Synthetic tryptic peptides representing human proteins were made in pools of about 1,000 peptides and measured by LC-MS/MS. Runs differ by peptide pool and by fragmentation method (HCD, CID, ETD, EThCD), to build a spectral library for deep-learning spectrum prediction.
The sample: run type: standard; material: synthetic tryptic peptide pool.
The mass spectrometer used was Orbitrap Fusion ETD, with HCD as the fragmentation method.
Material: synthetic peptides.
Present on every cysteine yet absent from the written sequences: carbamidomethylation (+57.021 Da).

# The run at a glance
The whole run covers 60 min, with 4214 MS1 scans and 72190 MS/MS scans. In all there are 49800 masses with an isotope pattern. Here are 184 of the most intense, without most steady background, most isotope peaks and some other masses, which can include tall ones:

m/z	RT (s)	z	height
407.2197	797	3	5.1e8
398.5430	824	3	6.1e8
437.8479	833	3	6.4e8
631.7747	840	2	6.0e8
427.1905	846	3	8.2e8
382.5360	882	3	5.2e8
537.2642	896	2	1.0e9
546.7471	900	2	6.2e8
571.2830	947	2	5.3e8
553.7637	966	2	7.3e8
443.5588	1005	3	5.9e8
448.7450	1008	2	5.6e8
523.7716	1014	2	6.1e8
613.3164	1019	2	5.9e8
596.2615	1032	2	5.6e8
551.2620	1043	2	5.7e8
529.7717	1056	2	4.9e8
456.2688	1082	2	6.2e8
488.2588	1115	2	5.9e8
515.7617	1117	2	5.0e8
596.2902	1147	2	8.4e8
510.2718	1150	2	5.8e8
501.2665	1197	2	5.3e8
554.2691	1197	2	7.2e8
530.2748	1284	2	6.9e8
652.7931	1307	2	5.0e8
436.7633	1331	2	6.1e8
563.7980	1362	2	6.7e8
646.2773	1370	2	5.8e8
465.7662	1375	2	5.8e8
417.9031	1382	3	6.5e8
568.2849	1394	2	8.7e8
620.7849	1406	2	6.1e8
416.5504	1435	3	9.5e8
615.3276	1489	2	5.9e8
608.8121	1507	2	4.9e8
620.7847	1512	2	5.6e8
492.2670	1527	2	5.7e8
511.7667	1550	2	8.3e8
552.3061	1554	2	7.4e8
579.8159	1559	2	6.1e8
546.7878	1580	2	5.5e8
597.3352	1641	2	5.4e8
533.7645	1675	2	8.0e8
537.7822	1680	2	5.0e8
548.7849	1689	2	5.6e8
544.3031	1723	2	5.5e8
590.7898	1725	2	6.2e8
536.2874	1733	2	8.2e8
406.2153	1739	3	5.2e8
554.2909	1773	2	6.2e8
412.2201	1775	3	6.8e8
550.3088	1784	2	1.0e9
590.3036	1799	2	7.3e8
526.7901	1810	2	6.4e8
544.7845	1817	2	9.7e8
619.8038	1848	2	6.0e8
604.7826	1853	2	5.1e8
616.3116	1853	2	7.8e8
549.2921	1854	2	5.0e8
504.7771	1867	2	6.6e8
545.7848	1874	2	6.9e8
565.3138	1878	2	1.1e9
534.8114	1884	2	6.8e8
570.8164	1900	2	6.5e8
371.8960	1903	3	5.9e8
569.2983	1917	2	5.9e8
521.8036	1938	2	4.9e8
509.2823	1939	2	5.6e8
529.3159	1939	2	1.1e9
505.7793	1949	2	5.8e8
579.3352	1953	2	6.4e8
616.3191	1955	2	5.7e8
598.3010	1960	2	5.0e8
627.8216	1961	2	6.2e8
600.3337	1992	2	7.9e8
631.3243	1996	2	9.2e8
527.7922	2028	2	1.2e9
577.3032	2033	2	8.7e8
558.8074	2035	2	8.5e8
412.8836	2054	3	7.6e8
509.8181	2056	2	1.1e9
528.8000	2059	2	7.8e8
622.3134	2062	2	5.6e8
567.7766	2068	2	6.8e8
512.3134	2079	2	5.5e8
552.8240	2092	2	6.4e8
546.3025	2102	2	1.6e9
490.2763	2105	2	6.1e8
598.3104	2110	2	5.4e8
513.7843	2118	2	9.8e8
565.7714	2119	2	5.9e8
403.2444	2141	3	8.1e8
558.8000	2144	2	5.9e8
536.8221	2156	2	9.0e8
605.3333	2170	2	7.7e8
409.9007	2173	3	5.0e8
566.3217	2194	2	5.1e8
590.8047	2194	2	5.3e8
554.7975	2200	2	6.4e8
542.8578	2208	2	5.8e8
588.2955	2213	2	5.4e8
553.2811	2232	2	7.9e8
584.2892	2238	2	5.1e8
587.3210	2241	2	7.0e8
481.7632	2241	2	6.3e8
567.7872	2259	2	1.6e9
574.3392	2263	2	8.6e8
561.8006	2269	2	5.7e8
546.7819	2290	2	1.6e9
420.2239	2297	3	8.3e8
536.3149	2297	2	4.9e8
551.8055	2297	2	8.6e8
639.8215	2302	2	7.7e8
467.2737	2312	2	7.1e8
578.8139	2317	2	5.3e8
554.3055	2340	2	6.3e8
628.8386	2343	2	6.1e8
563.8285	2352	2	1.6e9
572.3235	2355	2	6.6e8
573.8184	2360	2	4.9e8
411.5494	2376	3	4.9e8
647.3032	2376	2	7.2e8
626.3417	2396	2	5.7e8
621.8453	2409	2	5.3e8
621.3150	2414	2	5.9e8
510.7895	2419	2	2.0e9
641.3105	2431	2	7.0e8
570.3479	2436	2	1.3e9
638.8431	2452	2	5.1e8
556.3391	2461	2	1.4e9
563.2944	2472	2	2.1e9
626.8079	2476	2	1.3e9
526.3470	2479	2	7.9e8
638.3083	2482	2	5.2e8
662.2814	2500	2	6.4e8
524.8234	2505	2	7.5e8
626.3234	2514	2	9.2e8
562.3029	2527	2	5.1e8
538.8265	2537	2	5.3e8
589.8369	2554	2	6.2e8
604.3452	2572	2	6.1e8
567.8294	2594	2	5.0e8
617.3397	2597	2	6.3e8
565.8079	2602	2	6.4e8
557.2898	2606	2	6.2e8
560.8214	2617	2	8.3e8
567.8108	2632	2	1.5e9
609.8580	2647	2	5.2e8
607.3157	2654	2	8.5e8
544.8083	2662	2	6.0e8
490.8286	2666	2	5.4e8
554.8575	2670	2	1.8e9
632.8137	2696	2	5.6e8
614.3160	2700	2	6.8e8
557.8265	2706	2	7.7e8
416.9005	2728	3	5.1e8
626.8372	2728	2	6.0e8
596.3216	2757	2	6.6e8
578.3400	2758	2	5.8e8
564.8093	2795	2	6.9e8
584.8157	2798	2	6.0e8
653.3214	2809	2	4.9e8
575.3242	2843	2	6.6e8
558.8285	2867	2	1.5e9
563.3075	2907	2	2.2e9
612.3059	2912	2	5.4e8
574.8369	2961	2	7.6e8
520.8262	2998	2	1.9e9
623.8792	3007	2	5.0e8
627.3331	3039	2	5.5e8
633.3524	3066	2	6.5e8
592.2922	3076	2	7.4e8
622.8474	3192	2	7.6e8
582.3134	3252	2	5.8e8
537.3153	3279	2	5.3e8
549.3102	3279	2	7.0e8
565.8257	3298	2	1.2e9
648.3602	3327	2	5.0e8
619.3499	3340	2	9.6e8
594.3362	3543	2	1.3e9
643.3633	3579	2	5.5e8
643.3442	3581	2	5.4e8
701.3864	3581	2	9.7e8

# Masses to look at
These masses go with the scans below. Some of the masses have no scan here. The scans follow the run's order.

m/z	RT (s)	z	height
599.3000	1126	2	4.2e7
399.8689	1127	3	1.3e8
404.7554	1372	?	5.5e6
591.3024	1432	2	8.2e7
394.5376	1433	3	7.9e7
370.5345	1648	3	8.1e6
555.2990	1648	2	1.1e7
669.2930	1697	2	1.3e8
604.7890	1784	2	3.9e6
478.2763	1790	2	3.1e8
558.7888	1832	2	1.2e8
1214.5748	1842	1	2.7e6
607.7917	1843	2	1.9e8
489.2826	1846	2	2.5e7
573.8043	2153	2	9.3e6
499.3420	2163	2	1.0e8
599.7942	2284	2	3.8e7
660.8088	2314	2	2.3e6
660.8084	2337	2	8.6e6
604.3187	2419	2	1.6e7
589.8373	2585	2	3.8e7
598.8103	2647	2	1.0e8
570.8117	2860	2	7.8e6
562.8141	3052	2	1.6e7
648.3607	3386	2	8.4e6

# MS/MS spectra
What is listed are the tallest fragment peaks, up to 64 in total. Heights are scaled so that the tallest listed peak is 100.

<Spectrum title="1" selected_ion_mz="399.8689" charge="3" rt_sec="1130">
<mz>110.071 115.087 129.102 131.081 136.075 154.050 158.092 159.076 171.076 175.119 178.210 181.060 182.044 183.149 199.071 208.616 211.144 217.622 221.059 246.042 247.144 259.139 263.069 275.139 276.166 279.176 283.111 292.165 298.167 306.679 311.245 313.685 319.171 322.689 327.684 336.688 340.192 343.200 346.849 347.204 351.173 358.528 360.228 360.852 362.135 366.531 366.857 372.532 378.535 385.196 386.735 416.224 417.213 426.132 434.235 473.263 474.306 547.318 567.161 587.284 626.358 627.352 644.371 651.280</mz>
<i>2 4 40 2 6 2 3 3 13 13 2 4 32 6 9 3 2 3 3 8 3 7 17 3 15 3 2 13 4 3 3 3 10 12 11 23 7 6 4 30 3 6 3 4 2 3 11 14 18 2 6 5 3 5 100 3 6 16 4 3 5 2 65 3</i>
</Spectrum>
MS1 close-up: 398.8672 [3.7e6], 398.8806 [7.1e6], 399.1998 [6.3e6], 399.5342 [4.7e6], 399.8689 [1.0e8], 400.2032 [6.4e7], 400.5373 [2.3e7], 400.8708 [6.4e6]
Peak assignments: 175.119 [y_1 +R], 276.166 [y_2 +T], 347.204 [y_3 +A], 434.235 [y_4 +S], 217.622 [y_4^2], 547.318 [y_5 +L], 644.371 [y_6 +P], 322.689 [y_6^2], 386.735 [y_7^2 +K], 263.069 [b_2 +DM[+15.9949]], 426.132 [b_3 +Y], 651.280 [b_5 +KP], 158.092 [y_1-17], 259.139 [y_2-17], 416.224 [y_4-18], 417.213 [y_4-17], 208.616 [y_4-18^2], 626.358 [y_6-18], 313.685 [y_6-18^2], 199.071 [b_2-64], 362.135 [b_3-64], 587.284 [b_5-64], 378.535 [prec-64^3], 131.081 [internal SA-28], 159.076 [internal SA], 183.149 [internal PL-28], 211.144 [internal PL], 292.165 [internal YK], 136.075 [imm(Y)], 627.352 [y_6-18 M+1]
ID: DM[+15.9949]YKPLSATR
Confidence: 0.99

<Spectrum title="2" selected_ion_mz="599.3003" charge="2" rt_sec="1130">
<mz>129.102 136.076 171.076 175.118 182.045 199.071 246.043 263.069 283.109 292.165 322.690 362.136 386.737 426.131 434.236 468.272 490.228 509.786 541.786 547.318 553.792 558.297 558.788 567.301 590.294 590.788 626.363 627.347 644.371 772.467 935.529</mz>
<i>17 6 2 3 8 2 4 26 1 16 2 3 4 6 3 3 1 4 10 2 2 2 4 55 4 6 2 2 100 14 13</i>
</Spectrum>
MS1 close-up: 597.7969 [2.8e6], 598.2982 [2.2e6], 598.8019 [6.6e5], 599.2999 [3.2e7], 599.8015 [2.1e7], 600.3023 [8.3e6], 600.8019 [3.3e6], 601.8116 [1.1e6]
Same neutral mass as scan 1, at another charge and at about the same time. Recurring here: scan 1's b_2, b_3, y_1, y_4, y_5, y_6, y_6^2 and y_7^2.
Peak assignments: 175.118 [y_1 +R], 434.236 [y_4 +SAT], 547.318 [y_5 +L], 644.371 [y_6 +P], 322.690 [y_6^2], 772.467 [y_7 +K], 386.737 [y_7^2], 935.529 [y_8 +Y], 468.272 [y_8^2], 541.786 [y_9^2 +M[+15.9949]], 263.069 [b_2 +DM[+15.9949]], 426.131 [b_3 +Y], 626.363 [y_6-18], 627.347 [y_6-17], 509.786 [y_9-64^2], 199.071 [b_2-64], 362.136 [b_3-64], 490.228 [b_4-64], 567.301 [prec-64^2], 590.294 [prec-18^2], 590.788 [prec-17^2], 292.165 [internal YK], 136.076 [imm(Y)]
ID: DM[+15.9949]YKPLSATR
Confidence: 0.99

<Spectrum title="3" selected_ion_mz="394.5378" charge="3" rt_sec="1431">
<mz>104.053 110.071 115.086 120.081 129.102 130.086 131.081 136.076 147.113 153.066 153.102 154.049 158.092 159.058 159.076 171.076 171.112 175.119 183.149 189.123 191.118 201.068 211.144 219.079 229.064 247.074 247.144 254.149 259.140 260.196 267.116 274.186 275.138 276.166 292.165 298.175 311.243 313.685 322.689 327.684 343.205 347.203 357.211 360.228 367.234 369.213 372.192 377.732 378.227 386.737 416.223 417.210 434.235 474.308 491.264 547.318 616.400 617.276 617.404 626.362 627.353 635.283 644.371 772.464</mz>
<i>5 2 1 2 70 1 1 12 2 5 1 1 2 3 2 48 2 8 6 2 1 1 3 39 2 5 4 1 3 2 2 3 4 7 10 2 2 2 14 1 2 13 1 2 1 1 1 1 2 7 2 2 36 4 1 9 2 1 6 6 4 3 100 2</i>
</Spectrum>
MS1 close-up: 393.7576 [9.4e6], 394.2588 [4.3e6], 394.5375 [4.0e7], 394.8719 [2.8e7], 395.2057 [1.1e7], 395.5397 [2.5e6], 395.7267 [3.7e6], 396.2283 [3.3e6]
Against scan 1, the neutral mass is about 15.99 Da lighter. Recurring here: that scan's y_1, y_2, y_3, y_4, y_5, y_6, y_6^2 and y_7^2. Moved by the same mass: scan 1's b_2 to 247.074, b_5 to 635.283.
Peak assignments: 175.119 [y_1 +R], 276.166 [y_2 +T], 347.203 [y_3 +A], 434.235 [y_4 +S], 547.318 [y_5 +L], 644.371 [y_6 +P], 322.689 [y_6^2], 772.464 [y_7 +K], 386.737 [y_7^2], 247.074 [b_2 +DM], 635.283 [b_5 +YKP], 158.092 [y_1-17], 259.140 [y_2-17], 416.223 [y_4-18], 417.210 [y_4-17], 626.362 [y_6-18], 313.685 [y_6-18^2], 377.732 [y_7-18^2], 378.227 [y_7-17^2], 229.064 [b_2-18], 617.276 [b_5-18], 219.079 [a_2], 131.081 [internal SA-28], 159.076 [internal SA], 183.149 [internal PL-28], 211.144 [internal PL], 292.165 [internal YK], 298.175 [internal PLS], 369.213 [internal PLSA], 104.053 [imm(M)], 136.076 [imm(Y)]
ID: DMYKPLSATR
Confidence: 0.99

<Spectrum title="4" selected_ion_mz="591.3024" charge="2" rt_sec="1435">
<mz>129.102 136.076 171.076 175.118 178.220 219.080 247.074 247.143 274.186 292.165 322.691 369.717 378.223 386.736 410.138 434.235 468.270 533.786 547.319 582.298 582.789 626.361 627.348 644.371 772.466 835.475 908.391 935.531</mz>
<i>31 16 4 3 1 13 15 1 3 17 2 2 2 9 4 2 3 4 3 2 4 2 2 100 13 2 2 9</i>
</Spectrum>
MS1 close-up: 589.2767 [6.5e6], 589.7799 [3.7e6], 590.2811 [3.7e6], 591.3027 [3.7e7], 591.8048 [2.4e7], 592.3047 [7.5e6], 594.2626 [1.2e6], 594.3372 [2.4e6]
The same neutral mass as scan 3, in a different charge state and at about the same time. Recurring here: scan 3's b_2, y_1, y_4, y_5, y_6, y_6^2, y_7 and y_7^2.
Peak assignments: 175.118 [y_1 +R], 434.235 [y_4 +SAT], 547.319 [y_5 +L], 644.371 [y_6 +P], 322.691 [y_6^2], 772.466 [y_7 +K], 386.736 [y_7^2], 935.531 [y_8 +Y], 468.270 [y_8^2], 533.786 [y_9^2 +M], 247.074 [b_2 +DM], 410.138 [b_3 +Y], 626.361 [y_6-18], 627.348 [y_6-17], 378.223 [y_7-17^2], 219.080 [a_2], 582.298 [prec-18^2], 582.789 [prec-17^2], 292.165 [internal YK], 136.076 [imm(Y)]
ID: DMYKPLSATR
Confidence: 0.99

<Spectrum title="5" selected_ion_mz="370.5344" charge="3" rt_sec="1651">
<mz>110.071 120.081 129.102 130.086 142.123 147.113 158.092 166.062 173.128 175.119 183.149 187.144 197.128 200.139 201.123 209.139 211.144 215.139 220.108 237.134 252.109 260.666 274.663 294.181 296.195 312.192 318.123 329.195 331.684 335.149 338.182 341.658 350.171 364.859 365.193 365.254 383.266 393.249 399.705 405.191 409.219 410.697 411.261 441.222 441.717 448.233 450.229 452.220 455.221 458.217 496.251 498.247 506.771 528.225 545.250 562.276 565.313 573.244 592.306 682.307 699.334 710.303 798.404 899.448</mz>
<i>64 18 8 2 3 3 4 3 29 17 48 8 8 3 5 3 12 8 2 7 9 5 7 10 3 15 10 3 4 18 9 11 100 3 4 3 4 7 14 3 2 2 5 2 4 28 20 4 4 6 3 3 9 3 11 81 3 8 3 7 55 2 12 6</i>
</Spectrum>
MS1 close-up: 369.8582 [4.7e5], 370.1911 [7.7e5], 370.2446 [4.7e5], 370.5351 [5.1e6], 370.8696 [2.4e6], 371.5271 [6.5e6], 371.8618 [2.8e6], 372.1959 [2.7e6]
Peak assignments: 175.119 [y_1 +R], 335.149 [y_2 +C], 448.233 [y_3 +I], 562.276 [y_4 +N], 699.334 [y_5 +H], 350.171 [y_5^2], 798.404 [y_6 +V], 399.705 [y_6^2], 899.448 [y_7 +T], 450.229 [y_7^2], 506.771 [y_8^2 +I], 338.182 [y_8^3], 211.144 [b_2 +PI], 312.192 [b_3 +T], 411.261 [b_4 +V], 274.663 [b_5^2 +H], 331.684 [b_6^2 +N], 158.092 [y_1-17], 318.123 [y_2-17], 545.250 [y_4-17], 682.307 [y_5-17], 341.658 [y_5-17^2], 441.222 [y_7-18^2], 441.717 [y_7-17^2], 294.181 [b_3-18], 393.249 [b_4-18], 183.149 [a_2], 383.266 [a_4], 364.859 [prec-17^3], 173.128 [internal TV-28], 187.144 [internal IT-28], 197.128 [internal IT-18], 201.123 [internal TV], 209.139 [internal VH-28], 215.139 [internal IT], 237.134 [internal VH], 252.109 [internal HN], 365.193 [internal HNI], 452.220 [internal TVHN], 110.071 [imm(H)]
ID: PITVHNICR
Confidence: 0.99

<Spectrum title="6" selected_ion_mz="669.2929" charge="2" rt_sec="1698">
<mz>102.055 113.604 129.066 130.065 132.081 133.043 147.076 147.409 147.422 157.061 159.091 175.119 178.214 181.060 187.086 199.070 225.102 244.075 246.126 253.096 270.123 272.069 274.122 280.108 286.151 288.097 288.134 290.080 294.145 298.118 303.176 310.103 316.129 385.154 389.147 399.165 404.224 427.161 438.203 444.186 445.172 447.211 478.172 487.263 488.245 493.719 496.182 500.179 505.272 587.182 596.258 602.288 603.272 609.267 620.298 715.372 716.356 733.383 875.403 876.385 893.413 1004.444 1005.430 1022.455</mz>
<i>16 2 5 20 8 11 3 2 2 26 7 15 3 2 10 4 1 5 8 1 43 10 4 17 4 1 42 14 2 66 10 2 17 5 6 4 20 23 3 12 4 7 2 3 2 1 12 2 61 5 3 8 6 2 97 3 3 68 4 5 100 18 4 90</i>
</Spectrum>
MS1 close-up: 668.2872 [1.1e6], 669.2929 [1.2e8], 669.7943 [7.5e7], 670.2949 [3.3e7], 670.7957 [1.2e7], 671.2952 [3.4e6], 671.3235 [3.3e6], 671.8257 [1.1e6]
Peak assignments: 175.119 [y_1 +R], 303.176 [y_2 +Q], 404.224 [y_3 +T], 505.272 [y_4 +T], 620.298 [y_5 +D], 733.383 [y_6 +L], 893.413 [y_7 +C], 447.211 [y_7^2], 1022.455 [y_8 +E], 316.129 [b_2 +EW], 445.172 [b_3 +E], 286.151 [y_2-17], 487.263 [y_4-18], 488.245 [y_4-17], 602.288 [y_5-18], 603.272 [y_5-17], 715.372 [y_6-18], 716.356 [y_6-17], 875.403 [y_7-18], 876.385 [y_7-17], 438.203 [y_7-18^2], 1004.444 [y_8-18], 1005.430 [y_8-17], 596.258 [y_9-17^2], 298.118 [b_2-18], 427.161 [b_3-18], 102.055 [a_1], 288.134 [a_2], 246.126 [internal CL-28], 272.069 [internal EC-18], 274.122 [internal CL], 290.080 [internal EC], 389.147 [internal CLD], 133.043 [imm(C(cam))], 159.091 [imm(W)]
ID: EWECLDTTQR
Confidence: 0.99

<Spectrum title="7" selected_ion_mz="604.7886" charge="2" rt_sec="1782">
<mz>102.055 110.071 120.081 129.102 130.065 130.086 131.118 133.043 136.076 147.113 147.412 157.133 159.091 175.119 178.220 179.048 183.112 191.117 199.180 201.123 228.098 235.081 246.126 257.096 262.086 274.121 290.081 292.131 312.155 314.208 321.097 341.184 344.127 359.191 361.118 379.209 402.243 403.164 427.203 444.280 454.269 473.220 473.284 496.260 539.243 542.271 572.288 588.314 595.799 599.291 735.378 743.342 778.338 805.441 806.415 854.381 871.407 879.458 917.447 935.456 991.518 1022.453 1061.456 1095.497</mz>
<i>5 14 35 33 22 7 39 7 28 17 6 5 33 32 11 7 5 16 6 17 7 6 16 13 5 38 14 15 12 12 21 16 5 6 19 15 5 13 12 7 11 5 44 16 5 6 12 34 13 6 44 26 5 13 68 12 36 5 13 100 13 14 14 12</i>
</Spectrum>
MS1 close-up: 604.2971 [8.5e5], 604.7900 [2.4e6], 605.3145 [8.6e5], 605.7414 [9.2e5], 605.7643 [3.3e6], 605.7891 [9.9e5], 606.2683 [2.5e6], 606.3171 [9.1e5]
Peak assignments: 175.119 [y_1 +R], 402.243 [y_3 +QV], 473.284 [y_4 +A], 588.314 [y_5 +D], 735.378 [y_6 +F], 806.415 [y_7 +A], 935.456 [y_8 +E], 1095.497 [y_9 +C], 274.121 [b_2 +LC], 403.164 [b_3 +E], 359.191 [y_6-18^2], 917.447 [y_8-18], 539.243 [y_9-18^2], 246.126 [a_2], 262.086 [internal CE-28], 290.081 [internal CE], 361.118 [internal CEA], 102.055 [imm(E)], 120.081 [imm(F)], 133.043 [imm(C(cam))]
ID: LCEAFDAQVR
Confidence: 0.99

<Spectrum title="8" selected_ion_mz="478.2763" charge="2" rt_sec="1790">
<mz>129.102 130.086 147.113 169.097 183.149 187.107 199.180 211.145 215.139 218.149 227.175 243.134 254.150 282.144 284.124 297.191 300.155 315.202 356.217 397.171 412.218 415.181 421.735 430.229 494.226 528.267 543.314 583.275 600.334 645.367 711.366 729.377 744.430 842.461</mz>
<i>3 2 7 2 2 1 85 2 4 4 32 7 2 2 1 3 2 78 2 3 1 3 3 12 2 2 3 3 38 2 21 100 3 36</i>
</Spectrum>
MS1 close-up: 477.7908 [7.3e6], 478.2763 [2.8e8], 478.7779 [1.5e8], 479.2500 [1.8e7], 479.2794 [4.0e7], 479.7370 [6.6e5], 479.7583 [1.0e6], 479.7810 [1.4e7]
Peak assignments: 147.113 [y_1 +K], 218.149 [y_2 +A], 315.202 [y_3 +P], 430.229 [y_4 +D], 543.314 [y_5 +I], 600.334 [y_6 +G], 729.377 [y_7 +E], 842.461 [y_8 +L], 421.735 [y_8^2], 227.175 [b_2 +IL], 356.217 [b_3 +E], 129.102 [y_1-18], 130.086 [y_1-17], 297.191 [y_3-18], 412.218 [y_4-18], 711.366 [y_7-18], 199.180 [a_2], 169.097 [internal PA], 215.139 [internal LE-28], 243.134 [internal LE], 282.144 [internal LEG-18], 284.124 [internal DPA], 300.155 [internal LEG], 415.181 [internal EGID]
ID: ILEGIDPAK
Confidence: 0.99

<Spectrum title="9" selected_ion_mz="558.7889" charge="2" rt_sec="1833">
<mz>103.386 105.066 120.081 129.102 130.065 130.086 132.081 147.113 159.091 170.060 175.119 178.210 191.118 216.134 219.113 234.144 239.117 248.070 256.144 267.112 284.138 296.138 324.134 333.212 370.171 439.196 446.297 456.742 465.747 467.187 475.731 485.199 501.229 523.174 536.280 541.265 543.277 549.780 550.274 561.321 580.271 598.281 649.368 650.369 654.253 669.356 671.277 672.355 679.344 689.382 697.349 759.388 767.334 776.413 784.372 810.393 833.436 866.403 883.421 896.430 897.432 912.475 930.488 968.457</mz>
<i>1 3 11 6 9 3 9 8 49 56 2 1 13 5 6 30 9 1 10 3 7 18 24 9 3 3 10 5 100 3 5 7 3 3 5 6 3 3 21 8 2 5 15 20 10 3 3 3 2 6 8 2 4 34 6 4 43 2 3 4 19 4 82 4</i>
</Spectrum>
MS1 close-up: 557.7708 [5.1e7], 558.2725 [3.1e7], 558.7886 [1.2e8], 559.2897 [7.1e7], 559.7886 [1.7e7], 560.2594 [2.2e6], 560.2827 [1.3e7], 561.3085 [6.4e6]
Peak assignments: 147.113 [y_1 +K], 234.144 [y_2 +S], 333.212 [y_3 +V], 446.297 [y_4 +L], 561.321 [y_5 +D], 689.382 [y_6 +Q], 776.413 [y_7 +S], 833.436 [y_8 +G], 930.488 [y_9 +P], 465.747 [y_9^2], 284.138 [b_2 +WP], 671.277 [b_6], 883.421 [b_8 +LV], 129.102 [y_1-18], 130.086 [y_1-17], 216.134 [y_2-18], 672.355 [y_6-17], 759.388 [y_7-17], 912.475 [y_9-18], 456.742 [y_9-18^2], 654.253 [b_6-17], 767.334 [b_7-17], 866.403 [b_8-17], 256.144 [a_2], 549.780 [prec-18^2], 550.274 [prec-17^2], 370.171 [internal PGSQ], 485.199 [internal PGSQD], 598.281 [internal PGSQDL], 159.091 [imm(W)]
ID: WPGSQDLVSK
Confidence: 0.99

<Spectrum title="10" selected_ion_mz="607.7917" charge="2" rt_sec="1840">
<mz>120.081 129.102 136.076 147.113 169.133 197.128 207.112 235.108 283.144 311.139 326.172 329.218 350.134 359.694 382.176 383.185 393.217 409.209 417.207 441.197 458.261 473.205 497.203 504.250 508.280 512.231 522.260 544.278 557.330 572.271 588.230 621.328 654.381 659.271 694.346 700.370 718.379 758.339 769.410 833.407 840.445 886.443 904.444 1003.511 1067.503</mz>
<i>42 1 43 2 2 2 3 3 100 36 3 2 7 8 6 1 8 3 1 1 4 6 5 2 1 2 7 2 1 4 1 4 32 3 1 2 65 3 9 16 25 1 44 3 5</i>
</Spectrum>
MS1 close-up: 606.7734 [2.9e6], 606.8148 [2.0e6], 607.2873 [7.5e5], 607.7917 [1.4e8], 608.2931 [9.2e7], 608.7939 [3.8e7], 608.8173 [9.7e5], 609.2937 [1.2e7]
Peak assignments: 147.113 [y_1 +K], 393.217 [y_3 +M[+15.9949]V], 522.260 [y_4 +E], 621.328 [y_5 +V], 718.379 [y_6 +P], 359.694 [y_6^2], 833.407 [y_7 +D], 417.207 [y_7^2], 904.444 [y_8 +A], 1067.503 [y_9 +Y], 311.139 [b_2 +FY], 382.176 [b_3 +A], 497.203 [b_4 +D], 129.102 [y_1-18], 329.218 [y_3-64], 458.261 [y_4-64], 504.250 [y_4-18], 557.330 [y_5-64], 654.381 [y_6-64], 700.370 [y_6-18], 769.410 [y_7-64], 840.445 [y_8-64], 1003.511 [y_9-64], 283.144 [a_2], 169.133 [internal PV-28], 197.128 [internal PV], 207.112 [internal YA-28], 235.108 [internal YA], 326.172 [internal PVE], 350.134 [internal YAD], 441.197 [internal DPVE], 473.205 [internal PVEM[+15.9949]], 572.271 [internal PVEM[+15.9949]V], 120.081 [imm(F)], 136.076 [imm(Y)], 383.185 [b_3 M+1]
ID: FYADPVEM[+15.9949]VK
Confidence: 0.99

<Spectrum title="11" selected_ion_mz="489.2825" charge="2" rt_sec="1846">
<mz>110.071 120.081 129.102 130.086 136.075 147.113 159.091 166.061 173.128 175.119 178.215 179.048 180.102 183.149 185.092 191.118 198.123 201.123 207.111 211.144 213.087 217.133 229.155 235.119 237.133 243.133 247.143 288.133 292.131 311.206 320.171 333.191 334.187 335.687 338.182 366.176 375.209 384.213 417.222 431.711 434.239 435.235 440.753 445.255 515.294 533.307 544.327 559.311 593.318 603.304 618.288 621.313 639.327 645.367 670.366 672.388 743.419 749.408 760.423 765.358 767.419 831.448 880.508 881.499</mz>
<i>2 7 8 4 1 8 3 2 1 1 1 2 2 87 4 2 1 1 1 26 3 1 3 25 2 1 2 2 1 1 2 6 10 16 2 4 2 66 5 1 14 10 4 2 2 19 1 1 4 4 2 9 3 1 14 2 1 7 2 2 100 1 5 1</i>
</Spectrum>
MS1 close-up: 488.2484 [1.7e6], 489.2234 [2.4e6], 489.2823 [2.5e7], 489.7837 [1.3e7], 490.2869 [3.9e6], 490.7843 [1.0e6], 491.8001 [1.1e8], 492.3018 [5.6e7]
Peak assignments: 147.113 [y_1 +K], 333.191 [y_2 +W], 434.239 [y_3 +T], 533.307 [y_4 +V], 670.366 [y_5 +H], 335.687 [y_5^2], 767.419 [y_6 +P], 384.213 [y_6^2], 880.508 [y_7 +L], 440.753 [y_7^2], 211.144 [b_2 +PL], 445.255 [b_4 +PH], 544.327 [b_5 +V], 645.367 [b_6 +T], 831.448 [b_7 +W], 129.102 [y_1-18], 130.086 [y_1-17], 515.294 [y_4-18], 749.408 [y_6-18], 375.209 [y_6-18^2], 183.149 [a_2], 173.128 [internal VT-28], 201.123 [internal VT], 235.119 [internal PH], 237.133 [internal HV], 288.133 [internal TW], 320.171 [internal HVT-18], 334.187 [internal PHV], 338.182 [internal HVT], 435.235 [internal PHVT], 621.313 [internal PHVTW], 110.071 [imm(H)], 159.091 [imm(W)], 881.499 [y_7 M+1]
ID: PLPHVTWK
Confidence: 0.99

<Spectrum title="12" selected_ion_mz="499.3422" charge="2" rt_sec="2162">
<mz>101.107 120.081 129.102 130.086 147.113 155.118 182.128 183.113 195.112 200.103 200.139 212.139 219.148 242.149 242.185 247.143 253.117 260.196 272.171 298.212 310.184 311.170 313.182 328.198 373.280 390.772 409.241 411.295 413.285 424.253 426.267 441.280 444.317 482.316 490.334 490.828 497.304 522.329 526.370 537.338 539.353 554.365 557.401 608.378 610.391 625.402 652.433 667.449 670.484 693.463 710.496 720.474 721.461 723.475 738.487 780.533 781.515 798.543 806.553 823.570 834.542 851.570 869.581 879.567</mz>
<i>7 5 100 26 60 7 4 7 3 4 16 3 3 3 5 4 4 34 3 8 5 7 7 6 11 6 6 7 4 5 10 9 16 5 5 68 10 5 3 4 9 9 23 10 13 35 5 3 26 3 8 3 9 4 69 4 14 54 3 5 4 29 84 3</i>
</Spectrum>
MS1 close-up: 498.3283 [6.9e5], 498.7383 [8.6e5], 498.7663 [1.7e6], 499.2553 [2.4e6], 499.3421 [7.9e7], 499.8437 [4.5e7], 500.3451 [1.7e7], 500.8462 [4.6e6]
Peak assignments: 147.113 [y_1 +K], 260.196 [y_2 +L], 373.280 [y_3 +L], 444.317 [y_4 +A], 557.401 [y_5 +L], 670.484 [y_6 +I], 798.543 [y_7 +Q], 869.581 [y_8 +A], 200.139 [b_2 +KA], 328.198 [b_3 +Q], 441.280 [b_4 +I], 554.365 [b_5 +L], 625.402 [b_6 +A], 738.487 [b_7 +L], 851.570 [b_8 +L], 129.102 [y_1-18], 130.086 [y_1-17], 242.185 [y_2-18], 781.515 [y_7-17], 182.128 [b_2-18], 183.113 [b_2-17], 310.184 [b_3-18], 311.170 [b_3-17], 424.253 [b_4-17], 212.139 [b_4-18^2], 537.338 [b_5-17], 608.378 [b_6-17], 720.474 [b_7-18], 721.461 [b_7-17], 834.542 [b_8-17], 101.107 [a_1], 413.285 [a_4], 526.370 [a_5], 710.496 [a_7], 823.570 [a_8], 490.334 [prec-18^2], 490.828 [prec-17^2], 200.103 [internal AQ], 242.149 [internal QI], 298.212 [internal ILA], 313.182 [internal AQI], 411.295 [internal ILAL], 426.267 [internal AQIL]
ID: KAQILALLK
Confidence: 0.99

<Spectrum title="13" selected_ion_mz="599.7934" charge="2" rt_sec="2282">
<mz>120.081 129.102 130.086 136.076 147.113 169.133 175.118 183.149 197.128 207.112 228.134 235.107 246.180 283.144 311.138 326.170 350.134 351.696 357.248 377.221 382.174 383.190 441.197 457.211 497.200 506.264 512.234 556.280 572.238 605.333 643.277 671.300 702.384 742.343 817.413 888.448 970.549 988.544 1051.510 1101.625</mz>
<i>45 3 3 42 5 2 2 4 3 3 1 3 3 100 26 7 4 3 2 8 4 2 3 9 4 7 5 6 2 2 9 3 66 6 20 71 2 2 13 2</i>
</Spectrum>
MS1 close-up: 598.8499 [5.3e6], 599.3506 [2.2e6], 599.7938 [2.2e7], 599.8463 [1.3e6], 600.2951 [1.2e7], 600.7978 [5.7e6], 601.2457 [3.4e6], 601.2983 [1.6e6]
Against scan 10, the neutral mass is about 16.00 Da lighter. Shared peaks include scan 10's b_2, b_3, b_4 and y_1. Shifted by that mass, divided by the ion's charge: scan 10's y_3 to 377.221, y_4 to 506.264, y_5 to 605.333, y_6 to 702.384, y_6^2 to 351.696.
Peak assignments: 147.113 [y_1 +K], 246.180 [y_2 +V], 377.221 [y_3 +M], 506.264 [y_4 +E], 605.333 [y_5 +V], 702.384 [y_6 +P], 351.696 [y_6^2], 817.413 [y_7 +D], 888.448 [y_8 +A], 1051.510 [y_9 +Y], 311.138 [b_2 +FY], 382.174 [b_3 +A], 497.200 [b_4 +D], 129.102 [y_1-18], 130.086 [y_1-17], 283.144 [a_2], 169.133 [internal PV-28], 197.128 [internal PV], 207.112 [internal YA-28], 235.107 [internal YA], 326.170 [internal PVE], 350.134 [internal YAD], 383.190 [internal ADPV], 441.197 [internal DPVE], 457.211 [internal PVEM], 556.280 [internal PVEMV], 120.081 [imm(F)], 136.076 [imm(Y)]
ID: FYADPVEMVK
Confidence: 0.99

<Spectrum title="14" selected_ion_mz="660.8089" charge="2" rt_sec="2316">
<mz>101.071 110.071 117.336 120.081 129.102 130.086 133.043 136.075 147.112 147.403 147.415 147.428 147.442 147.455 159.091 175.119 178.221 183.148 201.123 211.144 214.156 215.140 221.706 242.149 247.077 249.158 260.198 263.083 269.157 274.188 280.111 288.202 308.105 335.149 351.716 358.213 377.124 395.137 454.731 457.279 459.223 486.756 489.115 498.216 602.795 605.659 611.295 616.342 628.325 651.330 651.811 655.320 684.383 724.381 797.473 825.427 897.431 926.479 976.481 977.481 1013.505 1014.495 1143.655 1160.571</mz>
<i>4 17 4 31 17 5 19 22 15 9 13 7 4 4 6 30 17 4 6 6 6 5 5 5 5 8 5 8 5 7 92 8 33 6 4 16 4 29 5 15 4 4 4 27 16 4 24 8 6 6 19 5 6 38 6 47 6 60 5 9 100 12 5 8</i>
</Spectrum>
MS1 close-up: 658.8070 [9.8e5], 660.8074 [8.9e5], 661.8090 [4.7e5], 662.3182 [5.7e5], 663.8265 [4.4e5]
Peak assignments: 175.119 [y_1 +R], 335.149 [y_2 +C], 498.216 [y_3 +Y], 611.295 [y_4 +L], 724.381 [y_5 +L], 825.427 [y_6 +T], 926.479 [y_7 +T], 1013.505 [y_8 +S], 1160.571 [y_9 +F], 308.105 [b_2 +CF], 395.137 [b_3 +S], 454.731 [y_7-18^2], 377.124 [b_3-18], 133.043 [a_1], 280.111 [a_2], 215.140 [internal TL], 120.081 [imm(F)], 136.075 [imm(Y)], 1014.495 [y_8 M+1]
ID: CFSTTLLYCR
Confidence: 0.99

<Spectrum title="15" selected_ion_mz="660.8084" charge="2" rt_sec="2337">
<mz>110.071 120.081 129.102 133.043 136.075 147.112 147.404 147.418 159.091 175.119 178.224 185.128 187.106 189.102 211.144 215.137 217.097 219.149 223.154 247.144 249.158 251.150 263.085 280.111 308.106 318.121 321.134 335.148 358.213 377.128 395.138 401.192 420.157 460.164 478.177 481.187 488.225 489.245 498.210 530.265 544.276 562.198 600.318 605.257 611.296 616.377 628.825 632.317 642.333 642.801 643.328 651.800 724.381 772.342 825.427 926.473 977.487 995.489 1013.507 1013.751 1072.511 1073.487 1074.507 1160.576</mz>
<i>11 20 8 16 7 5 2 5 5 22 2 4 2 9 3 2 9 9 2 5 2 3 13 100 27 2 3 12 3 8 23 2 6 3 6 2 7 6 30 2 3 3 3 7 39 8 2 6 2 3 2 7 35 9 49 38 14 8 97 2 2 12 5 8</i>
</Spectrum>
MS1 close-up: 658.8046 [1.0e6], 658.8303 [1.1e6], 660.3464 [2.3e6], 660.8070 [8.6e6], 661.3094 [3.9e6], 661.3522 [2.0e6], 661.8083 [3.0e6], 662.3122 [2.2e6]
Same precursor as scan 14 and at about the same time. Recurring here: that scan's y_2, y_3, y_4, y_5, y_6, y_7, y_8 and y_9.
Peak assignments: 175.119 [y_1 +R], 335.148 [y_2 +C], 498.210 [y_3 +Y], 611.296 [y_4 +L], 724.381 [y_5 +L], 825.427 [y_6 +T], 926.473 [y_7 +T], 1013.507 [y_8 +S], 1160.576 [y_9 +F], 308.106 [b_2 +CF], 395.138 [b_3 +S], 318.121 [y_2-17], 481.187 [y_3-17], 995.489 [y_8-18], 377.128 [b_3-18], 478.177 [b_4-18], 133.043 [a_1], 280.111 [a_2], 651.800 [prec-18^2], 215.137 [internal TL], 120.081 [imm(F)], 136.075 [imm(Y)]
ID: CFSTTLLYCR
Confidence: 0.99

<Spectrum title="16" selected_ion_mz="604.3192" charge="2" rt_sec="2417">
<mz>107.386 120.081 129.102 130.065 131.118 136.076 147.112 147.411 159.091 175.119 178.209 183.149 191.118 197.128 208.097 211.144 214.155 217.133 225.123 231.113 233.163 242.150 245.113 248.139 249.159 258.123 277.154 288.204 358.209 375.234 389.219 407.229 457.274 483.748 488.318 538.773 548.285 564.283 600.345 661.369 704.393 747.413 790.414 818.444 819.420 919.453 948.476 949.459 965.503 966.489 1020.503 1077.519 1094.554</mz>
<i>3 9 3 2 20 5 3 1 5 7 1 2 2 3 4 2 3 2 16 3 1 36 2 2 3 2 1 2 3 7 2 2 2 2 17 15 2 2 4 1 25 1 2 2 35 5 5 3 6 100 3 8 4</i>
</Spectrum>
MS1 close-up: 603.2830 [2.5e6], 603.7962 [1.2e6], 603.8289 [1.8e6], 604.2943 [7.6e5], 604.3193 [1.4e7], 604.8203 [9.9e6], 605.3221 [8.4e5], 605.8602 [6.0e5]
Peak assignments: 175.119 [y_1 +R], 288.204 [y_2 +L], 375.234 [y_3 +S], 488.318 [y_4 +L], 704.393 [y_6 +TD], 819.420 [y_7 +N[+0.9840]], 966.489 [y_8 +F], 483.748 [y_8^2], 1094.554 [y_9 +Q], 242.150 [b_2 +IQ], 389.219 [b_3 +F], 358.209 [y_3-17], 948.476 [y_8-18], 949.459 [y_8-17], 1077.519 [y_9-17], 538.773 [y_9-18^2], 225.123 [b_2-17], 214.155 [a_2], 120.081 [imm(F)]
ID: IQFN[+0.9840]TDLSLR
Confidence: 0.99

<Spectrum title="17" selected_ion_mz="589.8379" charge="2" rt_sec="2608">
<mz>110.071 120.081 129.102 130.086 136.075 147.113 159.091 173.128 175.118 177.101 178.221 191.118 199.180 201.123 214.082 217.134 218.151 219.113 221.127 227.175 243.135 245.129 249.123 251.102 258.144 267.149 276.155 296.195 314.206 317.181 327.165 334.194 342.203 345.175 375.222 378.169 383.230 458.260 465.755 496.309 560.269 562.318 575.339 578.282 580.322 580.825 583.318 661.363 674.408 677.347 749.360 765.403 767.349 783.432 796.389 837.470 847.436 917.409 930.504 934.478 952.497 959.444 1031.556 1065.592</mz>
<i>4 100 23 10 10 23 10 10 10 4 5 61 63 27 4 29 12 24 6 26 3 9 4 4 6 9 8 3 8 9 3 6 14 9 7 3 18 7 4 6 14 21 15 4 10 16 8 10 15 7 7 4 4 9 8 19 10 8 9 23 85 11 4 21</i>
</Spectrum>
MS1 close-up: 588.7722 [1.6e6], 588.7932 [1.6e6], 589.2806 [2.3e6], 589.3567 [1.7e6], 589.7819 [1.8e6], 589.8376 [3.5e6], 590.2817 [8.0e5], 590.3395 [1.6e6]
Peak assignments: no ion series assigned
ID: unassigned

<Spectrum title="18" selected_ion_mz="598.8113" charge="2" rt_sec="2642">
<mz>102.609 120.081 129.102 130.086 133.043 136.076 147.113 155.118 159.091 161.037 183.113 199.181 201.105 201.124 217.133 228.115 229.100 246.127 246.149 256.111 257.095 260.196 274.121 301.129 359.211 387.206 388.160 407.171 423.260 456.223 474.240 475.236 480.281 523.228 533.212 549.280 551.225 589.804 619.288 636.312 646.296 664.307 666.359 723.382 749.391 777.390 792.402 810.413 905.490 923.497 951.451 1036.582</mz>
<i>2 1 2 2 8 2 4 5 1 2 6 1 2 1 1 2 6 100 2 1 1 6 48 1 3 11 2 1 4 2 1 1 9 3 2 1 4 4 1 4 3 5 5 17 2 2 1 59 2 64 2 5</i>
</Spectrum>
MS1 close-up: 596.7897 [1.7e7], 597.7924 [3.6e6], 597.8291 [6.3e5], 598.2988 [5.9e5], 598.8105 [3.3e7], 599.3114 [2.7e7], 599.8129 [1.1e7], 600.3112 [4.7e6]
Peak assignments: 147.113 [y_1 +K], 260.196 [y_2 +L], 423.260 [y_3 +Y], 480.281 [y_4 +G], 666.359 [y_5 +W], 723.382 [y_6 +G], 810.413 [y_7 +S], 923.497 [y_8 +I], 1036.582 [y_9 +L], 274.121 [b_2 +CL], 387.206 [b_3 +I], 474.240 [b_4 +S], 129.102 [y_1-18], 130.086 [y_1-17], 792.402 [y_7-18], 905.490 [y_8-18], 256.111 [b_2-18], 456.223 [b_4-18], 133.043 [a_1], 246.127 [a_2], 359.211 [a_3], 589.804 [prec-18^2], 183.113 [internal IS-18], 201.124 [internal IS], 301.129 [internal GWG], 388.160 [internal SGWG], 407.171 [internal WGY], 136.076 [imm(Y)], 159.091 [imm(W)]
ID: CLISGWGYLK
Confidence: 0.99

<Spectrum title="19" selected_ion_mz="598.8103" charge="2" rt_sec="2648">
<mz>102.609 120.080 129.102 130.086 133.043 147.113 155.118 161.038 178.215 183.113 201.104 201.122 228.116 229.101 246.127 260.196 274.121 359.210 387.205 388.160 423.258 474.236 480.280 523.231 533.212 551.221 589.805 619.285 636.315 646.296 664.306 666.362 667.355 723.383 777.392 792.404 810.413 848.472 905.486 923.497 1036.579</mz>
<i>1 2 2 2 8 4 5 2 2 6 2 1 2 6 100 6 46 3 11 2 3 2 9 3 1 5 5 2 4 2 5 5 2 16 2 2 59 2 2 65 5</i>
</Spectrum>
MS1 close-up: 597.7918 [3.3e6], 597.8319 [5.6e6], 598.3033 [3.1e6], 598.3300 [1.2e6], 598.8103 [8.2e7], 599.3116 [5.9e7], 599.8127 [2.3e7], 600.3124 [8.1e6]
The same precursor as scan 18 and at about the same time. The peaks in common include scan 18's y_2, y_3, y_4, y_5, y_6, y_7, y_8 and y_9.
Peak assignments: 147.113 [y_1 +K], 260.196 [y_2 +L], 423.258 [y_3 +Y], 480.280 [y_4 +G], 666.362 [y_5 +W], 723.383 [y_6 +G], 810.413 [y_7 +S], 923.497 [y_8 +I], 1036.579 [y_9 +L], 274.121 [b_2 +CL], 387.205 [b_3 +I], 474.236 [b_4 +S], 129.102 [y_1-18], 130.086 [y_1-17], 792.404 [y_7-18], 905.486 [y_8-18], 133.043 [a_1], 246.127 [a_2], 359.210 [a_3], 589.805 [prec-18^2], 183.113 [internal IS-18], 201.122 [internal IS], 388.160 [internal SGWG], 667.355 [y_5 M+1]
ID: CLISGWGYLK
Confidence: 0.99

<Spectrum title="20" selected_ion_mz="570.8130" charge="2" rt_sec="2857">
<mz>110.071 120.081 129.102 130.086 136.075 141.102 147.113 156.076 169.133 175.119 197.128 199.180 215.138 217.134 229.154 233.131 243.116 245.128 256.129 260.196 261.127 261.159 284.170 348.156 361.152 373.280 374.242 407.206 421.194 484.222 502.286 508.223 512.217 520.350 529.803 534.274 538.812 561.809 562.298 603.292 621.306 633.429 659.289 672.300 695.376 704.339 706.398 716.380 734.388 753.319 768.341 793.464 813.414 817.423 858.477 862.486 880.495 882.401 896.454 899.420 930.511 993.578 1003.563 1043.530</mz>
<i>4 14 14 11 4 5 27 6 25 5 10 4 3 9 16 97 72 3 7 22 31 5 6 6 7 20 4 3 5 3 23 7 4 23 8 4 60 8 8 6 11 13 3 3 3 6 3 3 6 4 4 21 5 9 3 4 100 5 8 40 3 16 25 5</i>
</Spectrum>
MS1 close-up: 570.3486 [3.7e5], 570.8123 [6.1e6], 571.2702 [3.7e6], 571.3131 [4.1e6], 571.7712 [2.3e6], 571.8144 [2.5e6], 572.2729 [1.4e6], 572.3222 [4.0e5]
Peak assignments: 147.113 [y_1 +K], 260.196 [y_2 +L], 373.280 [y_3 +L], 520.350 [y_4 +F], 633.429 [y_5 +L], 793.464 [y_6 +C], 880.495 [y_7 +S], 993.578 [y_8 +L], 261.127 [b_2 +M[+15.9949]L], 348.156 [b_3 +S], 768.341 [b_6 +CLF], 129.102 [y_1-18], 130.086 [y_1-17], 862.486 [y_7-18], 197.128 [b_2-64], 243.116 [b_2-18], 704.339 [b_6-64], 817.423 [b_7-64], 930.511 [b_8-64], 233.131 [a_2], 538.812 [prec-64^2], 561.809 [prec-18^2], 562.298 [prec-17^2], 261.159 [internal LF], 361.152 [internal LSC], 374.242 [internal LFL], 421.194 [internal CLF], 508.223 [internal SCLF], 534.274 [internal CLFL], 120.081 [imm(F)]
ID: M[+15.9949]LSCLFLLK
Confidence: 0.99

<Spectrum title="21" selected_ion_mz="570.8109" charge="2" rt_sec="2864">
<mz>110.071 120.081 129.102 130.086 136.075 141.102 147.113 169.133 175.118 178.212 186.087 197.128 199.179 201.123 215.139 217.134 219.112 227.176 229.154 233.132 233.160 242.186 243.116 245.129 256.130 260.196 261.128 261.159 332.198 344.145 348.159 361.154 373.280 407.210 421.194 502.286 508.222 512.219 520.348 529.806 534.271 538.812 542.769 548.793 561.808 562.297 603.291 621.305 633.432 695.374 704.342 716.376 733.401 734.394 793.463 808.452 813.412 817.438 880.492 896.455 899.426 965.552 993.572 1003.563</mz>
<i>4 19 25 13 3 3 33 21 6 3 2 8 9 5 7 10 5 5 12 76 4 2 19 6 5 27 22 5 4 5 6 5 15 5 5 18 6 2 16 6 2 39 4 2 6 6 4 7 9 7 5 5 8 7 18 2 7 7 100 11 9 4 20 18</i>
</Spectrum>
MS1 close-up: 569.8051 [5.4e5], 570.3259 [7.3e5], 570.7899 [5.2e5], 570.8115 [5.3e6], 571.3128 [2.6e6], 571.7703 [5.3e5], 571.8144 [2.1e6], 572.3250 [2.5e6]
Same precursor as scan 20 and at about the same time. Recurring here: scan 20's y_1, y_2, y_3, y_4, y_5, y_6, y_7 and y_8.
Peak assignments: 147.113 [y_1 +K], 260.196 [y_2 +L], 373.280 [y_3 +L], 520.348 [y_4 +F], 633.432 [y_5 +L], 793.463 [y_6 +C], 880.492 [y_7 +S], 993.572 [y_8 +L], 261.128 [b_2 +M[+15.9949]L], 348.159 [b_3 +S], 129.102 [y_1-18], 130.086 [y_1-17], 242.186 [y_2-18], 197.128 [b_2-64], 243.116 [b_2-18], 704.342 [b_6-64], 817.438 [b_7-64], 233.132 [a_2], 538.812 [prec-64^2], 561.808 [prec-18^2], 562.297 [prec-17^2], 199.179 [internal LL-28], 201.123 [internal LS], 227.176 [internal LL], 261.159 [internal LF], 361.154 [internal LSC], 421.194 [internal CLF], 508.222 [internal SCLF], 534.271 [internal CLFL], 120.081 [imm(F)]
ID: M[+15.9949]LSCLFLLK
Confidence: 0.99

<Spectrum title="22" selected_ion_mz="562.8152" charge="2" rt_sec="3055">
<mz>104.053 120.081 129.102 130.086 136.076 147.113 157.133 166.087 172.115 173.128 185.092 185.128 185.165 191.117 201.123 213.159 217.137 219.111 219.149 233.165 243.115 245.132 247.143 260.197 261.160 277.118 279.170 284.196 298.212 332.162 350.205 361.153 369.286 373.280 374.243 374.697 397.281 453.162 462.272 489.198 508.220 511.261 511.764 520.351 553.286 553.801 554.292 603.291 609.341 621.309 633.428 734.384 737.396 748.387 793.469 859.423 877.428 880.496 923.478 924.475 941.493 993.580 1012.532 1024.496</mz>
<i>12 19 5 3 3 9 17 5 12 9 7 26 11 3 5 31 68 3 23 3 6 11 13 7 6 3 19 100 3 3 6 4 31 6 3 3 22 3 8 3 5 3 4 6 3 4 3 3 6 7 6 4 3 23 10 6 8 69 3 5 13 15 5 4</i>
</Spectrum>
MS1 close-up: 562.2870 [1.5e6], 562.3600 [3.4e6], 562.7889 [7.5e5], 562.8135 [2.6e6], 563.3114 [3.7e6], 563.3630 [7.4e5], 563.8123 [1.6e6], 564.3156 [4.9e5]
Compared with scan 21, the neutral mass is about 15.99 Da lighter. The peaks in common include that scan's y_1, y_2, y_3, y_4, y_5, y_6, y_7 and y_8. Moved by the same mass: that scan's b_2 to 245.132, b_3 to 332.162.
Peak assignments: 147.113 [y_1 +K], 260.197 [y_2 +L], 373.280 [y_3 +L], 520.351 [y_4 +F], 633.428 [y_5 +L], 793.469 [y_6 +C], 880.496 [y_7 +S], 993.580 [y_8 +L], 245.132 [b_2 +ML], 332.162 [b_3 +S], 129.102 [y_1-18], 130.086 [y_1-17], 217.137 [a_2], 361.153 [internal LSC], 374.243 [internal LFL], 508.220 [internal SCLF], 104.053 [imm(M)], 120.081 [imm(F)]
ID: MLSCLFLLK
Confidence: 0.99
Looks chimeric with: LAGFQFPFAK, 2+, precursor 563.31. Ions: 185.128 [b_2], 462.272 [y_4], 609.341 [y_5], 737.396 [y_6], 941.493 [y_8], 1012.532 [y_9]

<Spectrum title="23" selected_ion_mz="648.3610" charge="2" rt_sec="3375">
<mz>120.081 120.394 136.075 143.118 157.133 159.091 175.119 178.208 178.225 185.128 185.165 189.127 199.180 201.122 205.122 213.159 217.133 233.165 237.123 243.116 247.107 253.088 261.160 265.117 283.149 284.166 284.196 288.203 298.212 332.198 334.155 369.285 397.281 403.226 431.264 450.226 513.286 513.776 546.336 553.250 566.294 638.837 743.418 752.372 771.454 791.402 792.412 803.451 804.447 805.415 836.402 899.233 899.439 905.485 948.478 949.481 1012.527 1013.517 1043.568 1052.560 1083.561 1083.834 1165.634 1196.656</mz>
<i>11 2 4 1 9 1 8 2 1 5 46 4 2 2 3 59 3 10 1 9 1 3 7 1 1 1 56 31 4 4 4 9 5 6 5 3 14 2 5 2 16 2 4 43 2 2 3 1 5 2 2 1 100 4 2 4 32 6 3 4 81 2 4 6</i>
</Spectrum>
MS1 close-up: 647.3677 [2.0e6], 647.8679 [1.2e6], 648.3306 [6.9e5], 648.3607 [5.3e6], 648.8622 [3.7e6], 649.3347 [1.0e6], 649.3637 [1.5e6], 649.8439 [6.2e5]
Peak assignments: 175.119 [y_1 +R], 288.203 [y_2 +L], 403.226 [y_3 +D], 566.294 [y_4 +Y], 752.372 [y_5 +W], 899.439 [y_6 +F], 450.226 [y_6^2], 1012.527 [y_7 +I], 1083.561 [y_8 +A], 1196.656 [y_9 +L], 213.159 [b_2 +VL], 284.196 [b_3 +A], 397.281 [b_4 +I], 185.165 [a_2], 369.285 [a_4], 157.133 [internal LA-28], 185.128 [internal LA], 233.165 [internal IF-28], 261.160 [internal IF], 298.212 [internal LAI], 332.198 [internal AIF], 334.155 [internal FW], 120.081 [imm(F)], 136.075 [imm(Y)], 159.091 [imm(W)], 1013.517 [y_7 M+1]
ID: VLAIFWYDLR
Confidence: 0.99

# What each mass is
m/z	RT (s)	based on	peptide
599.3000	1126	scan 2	DM[+15.9949]YKPLSATR
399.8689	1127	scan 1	DM[+15.9949]YKPLSATR
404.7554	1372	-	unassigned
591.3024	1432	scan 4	DMYKPLSATR
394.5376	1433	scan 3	DMYKPLSATR
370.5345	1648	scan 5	PITVHNICR
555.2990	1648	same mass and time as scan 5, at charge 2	PITVHNICR
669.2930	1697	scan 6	EWECLDTTQR
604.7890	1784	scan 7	LCEAFDAQVR
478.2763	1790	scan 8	ILEGIDPAK
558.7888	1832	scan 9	WPGSQDLVSK
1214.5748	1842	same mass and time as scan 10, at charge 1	FYADPVEM[+15.9949]VK
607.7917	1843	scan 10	FYADPVEM[+15.9949]VK
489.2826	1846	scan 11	PLPHVTWK
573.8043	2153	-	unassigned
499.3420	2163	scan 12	KAQILALLK
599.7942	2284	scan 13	FYADPVEMVK
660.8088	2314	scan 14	CFSTTLLYCR
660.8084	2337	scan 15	CFSTTLLYCR
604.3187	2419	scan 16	IQFN[+0.9840]TDLSLR
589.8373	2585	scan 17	unassigned
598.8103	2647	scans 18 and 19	CLISGWGYLK
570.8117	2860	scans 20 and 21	M[+15.9949]LSCLFLLK
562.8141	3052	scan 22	MLSCLFLLK
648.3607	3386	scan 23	VLAIFWYDLR